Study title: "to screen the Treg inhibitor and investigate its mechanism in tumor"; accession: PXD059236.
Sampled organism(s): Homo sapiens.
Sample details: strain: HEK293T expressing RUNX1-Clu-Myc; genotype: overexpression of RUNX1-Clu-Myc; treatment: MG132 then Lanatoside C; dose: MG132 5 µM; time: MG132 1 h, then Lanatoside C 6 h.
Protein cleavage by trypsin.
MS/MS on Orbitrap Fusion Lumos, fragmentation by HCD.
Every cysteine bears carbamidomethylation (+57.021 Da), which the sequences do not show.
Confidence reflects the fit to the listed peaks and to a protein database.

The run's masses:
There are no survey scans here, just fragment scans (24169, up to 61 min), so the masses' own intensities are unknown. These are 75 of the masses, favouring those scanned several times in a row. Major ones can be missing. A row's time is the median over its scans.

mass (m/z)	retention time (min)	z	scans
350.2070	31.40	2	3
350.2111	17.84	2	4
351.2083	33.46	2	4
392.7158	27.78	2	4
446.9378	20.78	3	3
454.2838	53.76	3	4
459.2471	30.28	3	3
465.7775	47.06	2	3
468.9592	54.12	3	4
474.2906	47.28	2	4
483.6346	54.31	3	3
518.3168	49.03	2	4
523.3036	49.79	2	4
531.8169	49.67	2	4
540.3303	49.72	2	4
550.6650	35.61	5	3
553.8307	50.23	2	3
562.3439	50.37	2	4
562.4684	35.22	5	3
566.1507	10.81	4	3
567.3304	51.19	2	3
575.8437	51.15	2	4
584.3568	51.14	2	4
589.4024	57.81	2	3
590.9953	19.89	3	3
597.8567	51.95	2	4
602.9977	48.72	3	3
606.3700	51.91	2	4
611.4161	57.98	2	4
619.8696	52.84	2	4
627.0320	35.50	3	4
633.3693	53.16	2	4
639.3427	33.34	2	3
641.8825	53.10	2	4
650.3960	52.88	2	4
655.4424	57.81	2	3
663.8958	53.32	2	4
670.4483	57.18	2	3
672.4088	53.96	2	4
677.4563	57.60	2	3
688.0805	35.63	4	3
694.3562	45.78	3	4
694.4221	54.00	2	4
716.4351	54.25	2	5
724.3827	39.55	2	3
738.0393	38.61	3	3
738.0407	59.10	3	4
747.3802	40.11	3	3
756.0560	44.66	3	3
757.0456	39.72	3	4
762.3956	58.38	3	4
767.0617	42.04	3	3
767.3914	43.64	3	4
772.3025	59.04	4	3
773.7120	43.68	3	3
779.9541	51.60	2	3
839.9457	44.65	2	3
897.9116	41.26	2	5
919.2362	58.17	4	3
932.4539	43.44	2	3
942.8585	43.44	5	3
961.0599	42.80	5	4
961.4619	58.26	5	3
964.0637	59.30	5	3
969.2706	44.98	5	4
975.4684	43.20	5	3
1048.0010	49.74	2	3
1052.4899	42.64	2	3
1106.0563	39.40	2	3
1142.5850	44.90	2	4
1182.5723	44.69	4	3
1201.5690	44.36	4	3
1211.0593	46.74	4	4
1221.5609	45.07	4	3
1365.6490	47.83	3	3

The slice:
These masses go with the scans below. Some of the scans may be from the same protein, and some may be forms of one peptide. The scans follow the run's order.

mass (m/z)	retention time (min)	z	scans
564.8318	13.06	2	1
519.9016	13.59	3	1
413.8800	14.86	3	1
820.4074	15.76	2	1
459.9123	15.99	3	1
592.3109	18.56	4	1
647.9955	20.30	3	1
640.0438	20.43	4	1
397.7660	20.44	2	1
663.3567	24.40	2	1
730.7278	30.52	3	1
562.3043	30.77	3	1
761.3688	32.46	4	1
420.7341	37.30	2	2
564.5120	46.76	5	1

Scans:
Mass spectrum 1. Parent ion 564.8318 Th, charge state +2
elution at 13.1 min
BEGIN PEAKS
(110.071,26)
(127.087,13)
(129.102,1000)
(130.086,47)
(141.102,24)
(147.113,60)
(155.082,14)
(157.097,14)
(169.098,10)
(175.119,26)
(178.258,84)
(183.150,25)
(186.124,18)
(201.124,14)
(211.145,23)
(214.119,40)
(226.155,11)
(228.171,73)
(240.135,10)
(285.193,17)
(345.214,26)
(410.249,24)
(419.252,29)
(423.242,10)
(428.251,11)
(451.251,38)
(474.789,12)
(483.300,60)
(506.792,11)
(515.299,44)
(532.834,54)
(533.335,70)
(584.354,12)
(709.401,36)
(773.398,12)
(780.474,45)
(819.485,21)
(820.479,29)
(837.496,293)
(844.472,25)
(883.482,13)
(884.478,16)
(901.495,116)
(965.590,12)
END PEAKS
Ion assignments: 147.113 y1, 345.214 y3, 844.472 y7, 901.495 y8, 451.251 y8 2+, 515.299 y9 2+, 228.171 b2, 285.193 b3, 129.102 y1-H2O, 130.086 y1-NH3, 428.251 y4-CH4SO, 584.354 y5-CH4SO, 780.474 y7-CH4SO, 837.496 y8-CH4SO, 883.482 y8-H2O, 419.252 y8-CH4SO 2+, 965.590 y9-CH4SO, 483.300 y9-CH4SO 2+, 211.145 b2-NH3, 532.834 precursor-CH4SO 2+, 533.335 precursor-CH4SO 2+ isotope
Shortlist:
  VKGPVRM[Oxidation]PTK: 99%
Protein: Small ribosomal subunit protein uS10 (RPS20, P60866)

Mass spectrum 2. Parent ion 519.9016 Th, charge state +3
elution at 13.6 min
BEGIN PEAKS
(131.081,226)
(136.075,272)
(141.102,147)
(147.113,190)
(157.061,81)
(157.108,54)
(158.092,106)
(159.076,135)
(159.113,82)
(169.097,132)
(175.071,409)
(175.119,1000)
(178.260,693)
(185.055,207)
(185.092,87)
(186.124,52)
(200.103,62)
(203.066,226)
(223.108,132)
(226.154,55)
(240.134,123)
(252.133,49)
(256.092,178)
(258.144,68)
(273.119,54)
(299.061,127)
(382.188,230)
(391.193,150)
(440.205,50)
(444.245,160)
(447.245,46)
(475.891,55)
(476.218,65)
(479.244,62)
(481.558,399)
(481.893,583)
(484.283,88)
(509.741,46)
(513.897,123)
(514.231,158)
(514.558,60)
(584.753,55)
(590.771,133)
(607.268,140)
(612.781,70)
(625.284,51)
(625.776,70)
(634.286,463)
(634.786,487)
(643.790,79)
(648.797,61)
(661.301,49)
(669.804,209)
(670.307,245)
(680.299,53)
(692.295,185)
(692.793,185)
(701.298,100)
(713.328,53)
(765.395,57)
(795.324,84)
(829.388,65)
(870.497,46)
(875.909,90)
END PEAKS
Ion assignments: 175.119 y1, 391.193 y3, 607.268 y5, 382.188 y6 2+, 481.558 y12 3+, 203.066 b2, 680.299 b6, 795.324 b7, 476.218 b8 2+, 692.295 b12 2+, 157.108 y1-H2O, 158.092 y1-NH3, 273.119 y2-NH3, 590.771 y9-NH3 2+, 634.286 y10-NH3 2+, 669.804 y11-NH3 2+, 185.055 b2-H2O, 256.092 b3-H2O, 625.776 b11-H2O 2+, 175.071 a2, 513.897 precursor-H2O 3+, 131.081 int. SA-CO, 159.076 int. SA, 136.075 Y immonium, 481.893 y12 3+ isotope, 514.231 precursor-H2O 3+ isotope, 634.786 y10-NH3 2+ isotope, 670.307 y11-NH3 2+ isotope, 692.793 b12 2+ isotope
Shortlist:
  DSASYRDRSETDR: 99%
Protein: Probable ATP-dependent RNA helicase DDX17 (DDX17, Q92841)

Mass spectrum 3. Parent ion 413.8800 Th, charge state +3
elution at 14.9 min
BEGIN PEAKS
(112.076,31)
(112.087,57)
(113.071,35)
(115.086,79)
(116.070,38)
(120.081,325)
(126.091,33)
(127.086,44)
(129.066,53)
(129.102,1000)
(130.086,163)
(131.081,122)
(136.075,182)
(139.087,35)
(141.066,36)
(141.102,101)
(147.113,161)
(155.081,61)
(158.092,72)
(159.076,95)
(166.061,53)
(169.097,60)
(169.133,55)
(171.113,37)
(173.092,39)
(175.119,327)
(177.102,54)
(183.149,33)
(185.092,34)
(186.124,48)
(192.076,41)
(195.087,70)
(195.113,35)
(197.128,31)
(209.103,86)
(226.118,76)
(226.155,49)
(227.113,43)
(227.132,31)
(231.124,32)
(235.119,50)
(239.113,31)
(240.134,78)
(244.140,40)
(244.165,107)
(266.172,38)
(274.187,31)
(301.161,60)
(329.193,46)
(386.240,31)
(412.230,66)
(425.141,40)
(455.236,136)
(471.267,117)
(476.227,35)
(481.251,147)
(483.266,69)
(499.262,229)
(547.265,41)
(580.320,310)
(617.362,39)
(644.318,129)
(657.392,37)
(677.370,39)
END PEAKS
Ion assignments: 175.119 y1, 329.193 y3, 476.227 y4, 547.265 y5, 644.318 y6, 244.140 b2, 301.161 b3, 499.262 b5, 158.092 y1-NH3, 412.230 y4-CH4SO, 483.266 y5-CH4SO, 580.320 y6-CH4SO, 677.370 y7-CH4SO, 227.113 b2-NH3, 481.251 b5-H2O, 471.267 a5, 112.087 R-NH3 immonium
Shortlist:
  SRGPTPPAM[Oxidation]GPR: 99%
Protein: MAP7 domain-containing protein 1 (MAP7D1, Q3KQU3)

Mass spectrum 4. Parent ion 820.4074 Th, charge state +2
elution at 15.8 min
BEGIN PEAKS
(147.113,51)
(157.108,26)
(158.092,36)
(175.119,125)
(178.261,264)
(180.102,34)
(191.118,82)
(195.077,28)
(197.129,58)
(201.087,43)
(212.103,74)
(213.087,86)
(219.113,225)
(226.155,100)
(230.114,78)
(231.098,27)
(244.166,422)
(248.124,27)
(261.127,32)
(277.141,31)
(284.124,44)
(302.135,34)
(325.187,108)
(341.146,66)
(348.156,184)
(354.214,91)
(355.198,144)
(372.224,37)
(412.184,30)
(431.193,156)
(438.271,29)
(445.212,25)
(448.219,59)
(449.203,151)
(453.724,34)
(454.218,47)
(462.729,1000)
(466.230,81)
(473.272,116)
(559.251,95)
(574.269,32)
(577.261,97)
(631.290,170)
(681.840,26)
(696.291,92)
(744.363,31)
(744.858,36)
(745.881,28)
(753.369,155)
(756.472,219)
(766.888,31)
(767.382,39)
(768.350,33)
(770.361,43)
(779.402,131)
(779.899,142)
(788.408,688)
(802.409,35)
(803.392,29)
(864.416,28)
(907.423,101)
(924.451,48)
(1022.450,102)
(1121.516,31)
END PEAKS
Ion assignments: 175.119 y1, 574.269 y8, 631.290 y9, 924.451 y11, 462.729 y11 2+, 261.127 b2, 157.108 y1-H2O, 158.092 y1-NH3, 770.361 y10-NH3, 907.423 y11-NH3, 454.218 y11-NH3 2+, 1022.450 y12-NH3, 1121.516 y13-NH3, 681.840 y15-NH3 2+, 197.129 b2-CH4SO, 325.187 b3-CH4SO, 438.271 b4-CH4SO, 788.408 precursor-CH4SO 2+
Shortlist:
  LM[Oxidation]QLVDHRGGGGGGGGR: 90%
Protein: Probable ATP-dependent RNA helicase DDX17 (DDX17, Q92841)

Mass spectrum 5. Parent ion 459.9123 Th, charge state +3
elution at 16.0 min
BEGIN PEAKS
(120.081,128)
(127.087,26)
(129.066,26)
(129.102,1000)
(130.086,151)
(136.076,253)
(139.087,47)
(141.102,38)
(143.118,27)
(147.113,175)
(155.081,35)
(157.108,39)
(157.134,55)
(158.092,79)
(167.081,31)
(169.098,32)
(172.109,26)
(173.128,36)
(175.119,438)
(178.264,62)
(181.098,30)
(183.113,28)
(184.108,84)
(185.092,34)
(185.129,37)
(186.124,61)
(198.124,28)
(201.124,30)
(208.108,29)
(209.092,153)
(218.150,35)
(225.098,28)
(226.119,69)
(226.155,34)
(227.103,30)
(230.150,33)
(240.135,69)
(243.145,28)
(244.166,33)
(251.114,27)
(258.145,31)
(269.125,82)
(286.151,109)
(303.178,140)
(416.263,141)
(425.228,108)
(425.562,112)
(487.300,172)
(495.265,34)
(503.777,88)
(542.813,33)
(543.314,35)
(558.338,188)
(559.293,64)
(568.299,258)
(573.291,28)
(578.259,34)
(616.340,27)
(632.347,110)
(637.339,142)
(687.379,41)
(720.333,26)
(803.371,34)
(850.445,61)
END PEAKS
Ion assignments: 175.119 y1, 303.178 y2, 416.263 y3, 487.300 y4, 558.338 y5, 687.379 y6, 850.445 y7, 503.777 y8 2+, 568.299 y9 2+, 632.347 y10 2+, 243.145 b2, 157.108 y1-H2O, 158.092 y1-NH3, 286.151 y2-NH3, 495.265 y8-NH3 2+, 559.293 y9-H2O 2+, 226.119 b2-NH3, 803.371 b6-NH3, 157.134 int. AI-CO, 185.129 int. AI, 230.150 int. KE-CO, 240.135 int. KE-H2O, 258.145 int. KE, 578.259 int. ERYE, 136.076 Y immonium
Shortlist:
  NKERYEAAIQR: 99%
Protein: MAP7 domain-containing protein 1 (MAP7D1, Q3KQU3)

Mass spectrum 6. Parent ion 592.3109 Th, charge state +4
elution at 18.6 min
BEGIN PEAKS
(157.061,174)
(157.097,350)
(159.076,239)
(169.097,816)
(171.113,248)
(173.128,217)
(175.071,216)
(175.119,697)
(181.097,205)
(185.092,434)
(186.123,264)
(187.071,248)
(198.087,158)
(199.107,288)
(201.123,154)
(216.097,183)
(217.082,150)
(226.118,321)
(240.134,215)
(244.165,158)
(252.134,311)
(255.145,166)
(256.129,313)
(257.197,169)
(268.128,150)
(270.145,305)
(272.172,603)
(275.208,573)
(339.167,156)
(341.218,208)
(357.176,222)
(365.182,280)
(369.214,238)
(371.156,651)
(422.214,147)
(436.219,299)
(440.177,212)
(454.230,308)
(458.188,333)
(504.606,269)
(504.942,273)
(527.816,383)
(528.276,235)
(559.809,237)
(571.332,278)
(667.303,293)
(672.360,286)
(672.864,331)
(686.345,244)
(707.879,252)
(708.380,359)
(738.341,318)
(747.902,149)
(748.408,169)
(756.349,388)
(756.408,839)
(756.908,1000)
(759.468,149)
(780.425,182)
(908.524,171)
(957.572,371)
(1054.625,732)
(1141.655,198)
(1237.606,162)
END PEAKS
Ion assignments: 275.208 y2, 759.468 y6, 957.572 y8, 1054.625 y9, 527.816 y9 2+, 1141.655 y10, 571.332 y10 2+, 672.360 y12 2+, 707.879 y13 2+, 756.408 y14 2+, 504.606 y14 3+, 175.071 b2, 756.349 b8, 257.197 y2-H2O, 157.061 b2-H2O, 667.303 b7-H2O, 738.341 b8-H2O, 252.134 int. PTA-H2O, 256.129 int. PAS, 270.145 int. PTA, 339.167 int. QEV-H2O, 357.176 int. QEV, 369.214 int. PTAV, 371.156 int. PASD, 454.230 int. PSPTA, 458.188 int. PASDS, 504.942 y14 3+ isotope, 672.864 y12 2+ isotope, 708.380 y13 2+ isotope, 756.908 y14 2+ isotope
Shortlist:
  SSQPSPTAVPASDSPPTKQEVKK: 90%
Protein: MAP7 domain-containing protein 1 (MAP7D1, Q3KQU3)

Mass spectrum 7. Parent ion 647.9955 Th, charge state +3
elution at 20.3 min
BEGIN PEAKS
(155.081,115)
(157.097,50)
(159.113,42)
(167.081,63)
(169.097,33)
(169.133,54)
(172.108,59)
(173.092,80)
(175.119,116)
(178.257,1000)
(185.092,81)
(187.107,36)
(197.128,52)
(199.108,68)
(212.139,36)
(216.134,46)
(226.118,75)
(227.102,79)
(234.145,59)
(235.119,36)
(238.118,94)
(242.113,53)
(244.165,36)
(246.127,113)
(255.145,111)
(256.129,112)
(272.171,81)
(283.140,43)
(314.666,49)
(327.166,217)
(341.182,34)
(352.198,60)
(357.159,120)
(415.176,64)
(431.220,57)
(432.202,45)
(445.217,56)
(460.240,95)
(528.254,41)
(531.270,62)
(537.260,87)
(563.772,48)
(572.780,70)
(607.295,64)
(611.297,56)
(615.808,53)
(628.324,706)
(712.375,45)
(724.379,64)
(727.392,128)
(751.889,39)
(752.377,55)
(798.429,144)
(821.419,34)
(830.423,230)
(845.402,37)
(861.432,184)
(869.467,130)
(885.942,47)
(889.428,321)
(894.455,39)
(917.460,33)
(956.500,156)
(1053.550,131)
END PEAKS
Ion assignments: 175.119 y1, 272.171 y2, 432.202 y3, 531.270 y4, 628.324 y5, 314.666 y5 2+, 727.392 y6, 798.429 y7, 869.467 y8, 956.500 y9, 1053.550 y10, 724.379 y13 2+, 830.423 y15 2+, 894.455 y16 2+, 155.081 b2, 283.140 b3, 889.428 b8, 445.217 b8 2+, 537.260 b10 2+, 572.780 b11 2+, 415.176 y3-NH3, 611.297 y5-NH3, 821.419 y15-H2O 2+, 885.942 y16-NH3 2+, 528.254 b10-H2O 2+, 563.772 b11-H2O 2+, 255.145 a3, 861.432 a8, 157.097 int. PS-CO, 167.081 int. PS-H2O, 169.133 int. VP-CO, 185.092 int. PS, 197.128 int. VP, 226.118 int. PQ, 235.119 int. HP, 238.118 int. PSA-H2O, 256.129 int. PSA, 327.166 int. PSAA, 357.159 int. PVC, 607.295 int. PDRTH
Shortlist:
  GPQPDRTHPSAAVPVCPR: 99%
Protein: MAP7 domain-containing protein 1 (MAP7D1, Q3KQU3)

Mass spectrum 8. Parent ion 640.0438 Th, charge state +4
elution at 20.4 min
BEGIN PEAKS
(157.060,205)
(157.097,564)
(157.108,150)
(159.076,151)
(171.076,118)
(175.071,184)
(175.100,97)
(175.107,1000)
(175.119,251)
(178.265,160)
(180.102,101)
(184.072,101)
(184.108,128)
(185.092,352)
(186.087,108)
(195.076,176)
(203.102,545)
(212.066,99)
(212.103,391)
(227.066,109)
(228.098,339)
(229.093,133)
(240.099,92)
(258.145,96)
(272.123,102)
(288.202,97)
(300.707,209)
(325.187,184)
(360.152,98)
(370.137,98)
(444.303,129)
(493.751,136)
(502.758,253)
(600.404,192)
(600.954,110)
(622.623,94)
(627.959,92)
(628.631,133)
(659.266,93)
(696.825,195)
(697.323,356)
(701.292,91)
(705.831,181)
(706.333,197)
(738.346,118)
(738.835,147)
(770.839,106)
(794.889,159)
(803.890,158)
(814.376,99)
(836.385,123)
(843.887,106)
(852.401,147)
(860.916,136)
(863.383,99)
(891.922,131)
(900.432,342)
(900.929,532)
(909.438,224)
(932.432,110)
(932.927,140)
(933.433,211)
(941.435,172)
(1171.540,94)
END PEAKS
Ion assignments: 175.119 y1, 288.202 y2, 444.303 y3, 600.404 y4, 300.707 y4 2+, 502.758 y7 2+, 705.831 y10 2+, 941.435 y14 2+, 627.959 y14 3+, 203.102 b2, 157.108 y1-H2O, 493.751 y7-H2O 2+, 696.825 y10-H2O 2+, 697.323 y10-NH3 2+, 770.839 y11-NH3 2+, 909.438 y14-CH4SO 2+, 932.432 y14-H2O 2+, 932.927 y14-NH3 2+, 185.092 b2-H2O, 272.123 b3-H2O, 659.266 b7-NH3, 175.107 a2, 325.187 int. PNL, 360.152 int. SSAN, 706.333 y10 2+ isotope, 933.433 y14-NH3 2+ isotope
Shortlist:
  TTSSANNPNLM[Oxidation]YQDECDRRLR: 90%
Protein: Probable ATP-dependent RNA helicase DDX17 (DDX17, Q92841)

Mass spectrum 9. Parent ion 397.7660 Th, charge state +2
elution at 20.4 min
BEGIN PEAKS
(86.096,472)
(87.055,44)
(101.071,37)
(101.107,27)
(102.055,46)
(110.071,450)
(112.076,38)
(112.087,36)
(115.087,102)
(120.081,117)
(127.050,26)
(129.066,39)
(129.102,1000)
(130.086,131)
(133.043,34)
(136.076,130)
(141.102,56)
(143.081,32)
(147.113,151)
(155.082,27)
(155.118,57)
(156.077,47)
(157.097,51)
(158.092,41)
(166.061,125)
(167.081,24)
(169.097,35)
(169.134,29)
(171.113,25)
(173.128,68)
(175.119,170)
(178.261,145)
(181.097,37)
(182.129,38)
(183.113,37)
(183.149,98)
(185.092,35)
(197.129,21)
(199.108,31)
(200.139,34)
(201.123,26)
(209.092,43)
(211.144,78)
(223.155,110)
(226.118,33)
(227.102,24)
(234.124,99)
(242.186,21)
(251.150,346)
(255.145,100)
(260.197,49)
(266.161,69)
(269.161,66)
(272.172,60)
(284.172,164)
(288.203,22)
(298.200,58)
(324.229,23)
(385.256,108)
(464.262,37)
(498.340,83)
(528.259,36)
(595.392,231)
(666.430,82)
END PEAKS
Ion assignments: 175.119 y1, 272.172 y2, 385.256 y3, 498.340 y4, 595.392 y5, 298.200 y5 2+, 666.430 y6, 200.139 b2, 158.092 y1-NH3, 255.145 y2-NH3, 182.129 b2-H2O, 183.113 b2-NH3, 197.129 b4-NH3 2+, 101.107 a1, 324.229 int. PLL, 86.096 L/I immonium, 112.087 R-NH3 immonium
Shortlist:
  KAPLLPR: 99%
Protein: General transcription factor 3C polypeptide 2 (GTF3C2, Q8WUA4)

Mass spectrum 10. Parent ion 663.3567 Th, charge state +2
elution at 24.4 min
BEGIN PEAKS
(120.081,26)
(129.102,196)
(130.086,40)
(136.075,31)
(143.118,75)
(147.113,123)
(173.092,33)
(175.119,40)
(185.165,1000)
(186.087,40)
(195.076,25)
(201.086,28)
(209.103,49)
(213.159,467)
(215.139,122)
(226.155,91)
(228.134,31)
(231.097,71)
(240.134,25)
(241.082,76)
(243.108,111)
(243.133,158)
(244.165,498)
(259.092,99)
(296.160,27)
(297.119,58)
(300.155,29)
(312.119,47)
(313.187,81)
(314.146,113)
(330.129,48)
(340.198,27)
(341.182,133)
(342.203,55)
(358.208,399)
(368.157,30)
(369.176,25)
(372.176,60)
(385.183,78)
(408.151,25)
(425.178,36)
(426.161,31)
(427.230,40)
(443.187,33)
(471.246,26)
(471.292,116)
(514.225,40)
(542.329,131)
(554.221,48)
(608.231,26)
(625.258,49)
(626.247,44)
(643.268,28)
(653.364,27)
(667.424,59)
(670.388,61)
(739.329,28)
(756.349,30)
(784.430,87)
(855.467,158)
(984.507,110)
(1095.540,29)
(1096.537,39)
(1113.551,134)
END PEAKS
Ion assignments: 147.113 y1, 244.165 y2, 358.208 y3, 471.292 y4, 542.329 y5, 670.388 y6, 784.430 y7, 855.467 y8, 984.507 y9, 1113.551 y10, 213.159 b2, 342.203 b3, 471.246 b4, 129.102 y1-H2O, 130.086 y1-NH3, 226.155 y2-H2O, 340.198 y3-H2O, 341.182 y3-NH3, 653.364 y6-NH3, 1095.540 y10-H2O, 185.165 a2, 173.092 int. EA-CO, 186.087 int. AN, 201.086 int. EA, 215.139 int. LE-CO, 228.134 int. IN, 231.097 int. EE-CO, 241.082 int. EE-H2O, 243.108 int. NQ, 243.133 int. LE, 259.092 int. EE, 312.119 int. EEA-H2O, 313.187 int. QAI, 314.146 int. ANQ, 330.129 int. EEA, 372.176 int. LEE, 385.183 int. ANQA, 427.230 int. NQAI, 443.187 int. EANQ, 1096.537 y10-H2O isotope
Shortlist:
  VLEEANQAINPK: 99%
Protein: Probable ATP-dependent RNA helicase DDX17 (DDX17, Q92841)

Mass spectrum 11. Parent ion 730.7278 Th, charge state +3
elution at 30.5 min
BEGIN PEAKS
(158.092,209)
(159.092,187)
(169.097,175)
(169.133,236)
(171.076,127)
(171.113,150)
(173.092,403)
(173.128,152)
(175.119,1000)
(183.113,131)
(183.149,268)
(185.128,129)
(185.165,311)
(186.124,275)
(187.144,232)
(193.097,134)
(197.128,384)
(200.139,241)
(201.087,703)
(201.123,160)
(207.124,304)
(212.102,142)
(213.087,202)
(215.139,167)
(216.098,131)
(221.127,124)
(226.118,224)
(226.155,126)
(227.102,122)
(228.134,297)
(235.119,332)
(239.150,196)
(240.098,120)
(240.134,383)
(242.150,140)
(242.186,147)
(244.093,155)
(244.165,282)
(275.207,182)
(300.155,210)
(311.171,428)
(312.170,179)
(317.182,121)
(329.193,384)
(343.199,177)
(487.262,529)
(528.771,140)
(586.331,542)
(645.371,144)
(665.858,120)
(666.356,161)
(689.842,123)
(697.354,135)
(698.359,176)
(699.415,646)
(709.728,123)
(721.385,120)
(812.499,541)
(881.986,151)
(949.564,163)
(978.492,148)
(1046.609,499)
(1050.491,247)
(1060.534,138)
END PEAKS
Ion assignments: 175.119 y1, 329.193 y3, 487.262 y5, 586.331 y6, 699.415 y7, 812.499 y8, 949.564 y9, 1046.609 y10, 881.986 y16 2+, 201.087 b2, 300.155 b3, 689.842 b12 2+, 158.092 y1-NH3, 312.170 y3-NH3, 173.092 a2, 169.097 int. AP, 200.139 int. VQ-CO, 207.124 int. PH-CO, 228.134 int. VQ, 235.119 int. PH, 242.150 int. LQ, 242.186 int. KL
Shortlist:
  AEVQKLQM[Oxidation]EAPHIIVGTPGR: 99%
Protein: Eukaryotic initiation factor 4A-I (EIF4A1, P60842)

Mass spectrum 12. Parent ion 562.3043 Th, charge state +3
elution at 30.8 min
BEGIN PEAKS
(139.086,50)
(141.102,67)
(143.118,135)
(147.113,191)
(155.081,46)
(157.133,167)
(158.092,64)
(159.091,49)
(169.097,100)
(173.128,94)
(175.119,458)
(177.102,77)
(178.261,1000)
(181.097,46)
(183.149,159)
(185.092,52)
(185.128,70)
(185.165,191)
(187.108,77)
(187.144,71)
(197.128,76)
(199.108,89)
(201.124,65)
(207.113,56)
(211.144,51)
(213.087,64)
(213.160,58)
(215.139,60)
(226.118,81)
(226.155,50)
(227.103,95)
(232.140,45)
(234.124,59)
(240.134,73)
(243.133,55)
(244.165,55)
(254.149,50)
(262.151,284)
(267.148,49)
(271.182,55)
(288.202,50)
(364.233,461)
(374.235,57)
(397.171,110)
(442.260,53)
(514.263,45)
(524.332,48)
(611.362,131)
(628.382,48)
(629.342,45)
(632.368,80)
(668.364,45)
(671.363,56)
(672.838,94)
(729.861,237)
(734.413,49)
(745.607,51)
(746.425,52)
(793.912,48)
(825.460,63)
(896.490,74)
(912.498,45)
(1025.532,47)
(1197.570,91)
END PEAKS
Ion assignments: -
Shortlist: unidentified

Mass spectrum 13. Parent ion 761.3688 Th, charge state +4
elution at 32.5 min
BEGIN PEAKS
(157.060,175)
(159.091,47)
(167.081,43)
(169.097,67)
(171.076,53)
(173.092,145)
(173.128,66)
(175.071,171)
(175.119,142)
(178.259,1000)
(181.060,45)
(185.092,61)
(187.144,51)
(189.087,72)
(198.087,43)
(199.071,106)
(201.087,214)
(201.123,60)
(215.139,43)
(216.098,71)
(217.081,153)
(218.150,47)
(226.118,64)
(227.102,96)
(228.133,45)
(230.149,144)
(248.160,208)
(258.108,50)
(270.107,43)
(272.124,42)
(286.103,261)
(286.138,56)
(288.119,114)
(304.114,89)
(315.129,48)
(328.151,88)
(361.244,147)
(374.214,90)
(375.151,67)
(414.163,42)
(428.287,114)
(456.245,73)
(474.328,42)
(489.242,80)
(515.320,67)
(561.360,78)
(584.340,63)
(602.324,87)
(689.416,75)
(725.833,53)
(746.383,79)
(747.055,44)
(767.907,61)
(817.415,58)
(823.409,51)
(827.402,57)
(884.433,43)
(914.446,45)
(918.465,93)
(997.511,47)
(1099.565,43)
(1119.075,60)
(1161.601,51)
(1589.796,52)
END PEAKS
Ion assignments: 248.160 y2, 361.244 y3, 474.328 y4, 561.360 y5, 689.416 y6, 1161.601 y10, 827.402 y14 2+, 1119.075 y19 2+, 746.383 y19 3+, 823.409 y22 3+, 175.071 b2, 304.114 b3, 375.151 b4, 230.149 y2-H2O, 1589.796 y14-CH4SO, 997.511 y17-NH3 2+, 157.060 b2-H2O, 286.103 b3-H2O, 270.107 int. SEA-H2O, 272.124 int. EAA, 288.119 int. SEA, 328.151 int. PET, 456.245 int. PETK, 584.340 int. PETKK
Shortlist:
  SSEAAESGSPETKKPTFM[Oxidation]DEEVQSILTK: 90%
Protein: Small ribosomal subunit protein mS22 (MRPS22, P82650)

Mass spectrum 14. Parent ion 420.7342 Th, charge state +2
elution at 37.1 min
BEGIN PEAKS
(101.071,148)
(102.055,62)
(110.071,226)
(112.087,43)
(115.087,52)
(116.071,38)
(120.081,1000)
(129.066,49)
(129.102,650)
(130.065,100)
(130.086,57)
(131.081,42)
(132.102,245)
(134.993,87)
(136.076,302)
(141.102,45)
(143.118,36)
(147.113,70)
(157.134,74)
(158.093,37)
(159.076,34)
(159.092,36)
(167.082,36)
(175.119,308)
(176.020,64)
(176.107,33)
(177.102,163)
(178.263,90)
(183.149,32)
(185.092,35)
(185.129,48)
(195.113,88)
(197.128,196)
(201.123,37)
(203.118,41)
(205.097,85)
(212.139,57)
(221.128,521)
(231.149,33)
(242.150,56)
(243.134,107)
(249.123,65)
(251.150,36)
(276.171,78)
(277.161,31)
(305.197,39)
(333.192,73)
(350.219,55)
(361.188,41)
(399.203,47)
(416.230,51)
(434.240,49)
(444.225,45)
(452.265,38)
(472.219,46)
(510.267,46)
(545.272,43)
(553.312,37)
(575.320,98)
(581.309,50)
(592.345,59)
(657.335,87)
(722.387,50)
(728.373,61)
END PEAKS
Ion assignments: 132.102 y1, 592.345 y5, 249.123 b2, 434.240 b4, 581.309 b5, 242.150 y2-H2O, 243.134 y2-NH3, 575.320 y5-NH3, 722.387 y6-NH3, 416.230 b4-H2O, 221.128 a2, 553.312 a5, 333.192 int. FKG, 101.071 Q immonium, 120.081 F immonium
Shortlist:
  TFKGFQI: 95%
Protein: Isoform 3 of Protein regulator of cytokinesis 1 (PRC1, O43663-3)

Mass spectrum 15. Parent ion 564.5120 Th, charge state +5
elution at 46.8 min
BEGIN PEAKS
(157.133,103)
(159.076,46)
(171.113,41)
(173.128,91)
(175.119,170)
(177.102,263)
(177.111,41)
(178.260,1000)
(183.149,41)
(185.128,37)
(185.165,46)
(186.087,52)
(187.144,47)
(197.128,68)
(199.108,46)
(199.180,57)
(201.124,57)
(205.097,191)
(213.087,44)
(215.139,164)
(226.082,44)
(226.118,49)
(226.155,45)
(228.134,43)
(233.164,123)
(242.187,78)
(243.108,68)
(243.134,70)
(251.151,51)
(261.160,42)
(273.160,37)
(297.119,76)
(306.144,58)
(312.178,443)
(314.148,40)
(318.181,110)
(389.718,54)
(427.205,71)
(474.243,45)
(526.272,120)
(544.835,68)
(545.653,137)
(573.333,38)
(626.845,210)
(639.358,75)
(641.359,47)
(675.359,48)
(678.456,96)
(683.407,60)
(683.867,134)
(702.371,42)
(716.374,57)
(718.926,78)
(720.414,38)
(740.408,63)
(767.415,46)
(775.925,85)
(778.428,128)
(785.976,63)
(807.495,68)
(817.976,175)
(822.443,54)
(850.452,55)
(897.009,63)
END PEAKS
Ion assignments: 175.119 y1, 312.178 y2, 427.205 y3, 526.272 y4, 639.358 y5, 767.415 y6, 626.845 y10 2+, 683.867 y11 2+, 740.408 y12 2+, 775.925 y13 2+, 243.134 b2, 850.452 y7-CH4SO, 675.359 y11-NH3 2+, 678.456 b6-H2O, 807.495 b7-H2O, 215.139 a2, 314.148 int. ANQ
Shortlist:
  ELIKVLEEANQAINPKLM[Oxidation]QLVDHR isolated at M+1: 90%
Protein: Probable ATP-dependent RNA helicase DDX17 (DDX17, Q92841)

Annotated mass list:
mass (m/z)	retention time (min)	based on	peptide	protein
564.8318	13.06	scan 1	VKGPVRM[Oxidation]PTK	RPS20
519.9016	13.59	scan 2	DSASYRDRSETDR	DDX17
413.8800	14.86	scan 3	SRGPTPPAM[Oxidation]GPR	MAP7D1
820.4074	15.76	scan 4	LM[Oxidation]QLVDHRGGGGGGGGR	DDX17
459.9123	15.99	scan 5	NKERYEAAIQR	MAP7D1
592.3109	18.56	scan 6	SSQPSPTAVPASDSPPTKQEVKK	MAP7D1
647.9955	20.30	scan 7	GPQPDRTHPSAAVPVCPR	MAP7D1
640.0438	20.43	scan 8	TTSSANNPNLM[Oxidation]YQDECDRRLR	DDX17
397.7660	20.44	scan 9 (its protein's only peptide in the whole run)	KAPLLPR	GTF3C2 (rests on one peptide)
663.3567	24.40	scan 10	VLEEANQAINPK	DDX17
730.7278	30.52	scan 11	AEVQKLQM[Oxidation]EAPHIIVGTPGR	EIF4A1
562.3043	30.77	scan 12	unassigned	-
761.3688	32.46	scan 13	SSEAAESGSPETKKPTFM[Oxidation]DEEVQSILTK	MRPS22
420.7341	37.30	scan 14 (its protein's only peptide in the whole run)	TFKGFQI	PRC1 (rests on one peptide)
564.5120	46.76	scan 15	ELIKVLEEANQAINPKLM[Oxidation]QLVDHR isolated at M+1	DDX17

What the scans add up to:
- Scans 2, 4, 8, 10 and 15: 5 peptides of Probable ATP-dependent RNA helicase DDX17 (DDX17, Q92841). These scans cover residues 532-564, 569-589 and 598-610 of its 729 residues.
- Scans 3, 5, 6 and 7: 4 peptides of MAP7 domain-containing protein 1 (MAP7D1, Q3KQU3). These scans cover residues 93-104, 112-134, 207-217 and 346-363 of its 841 residues.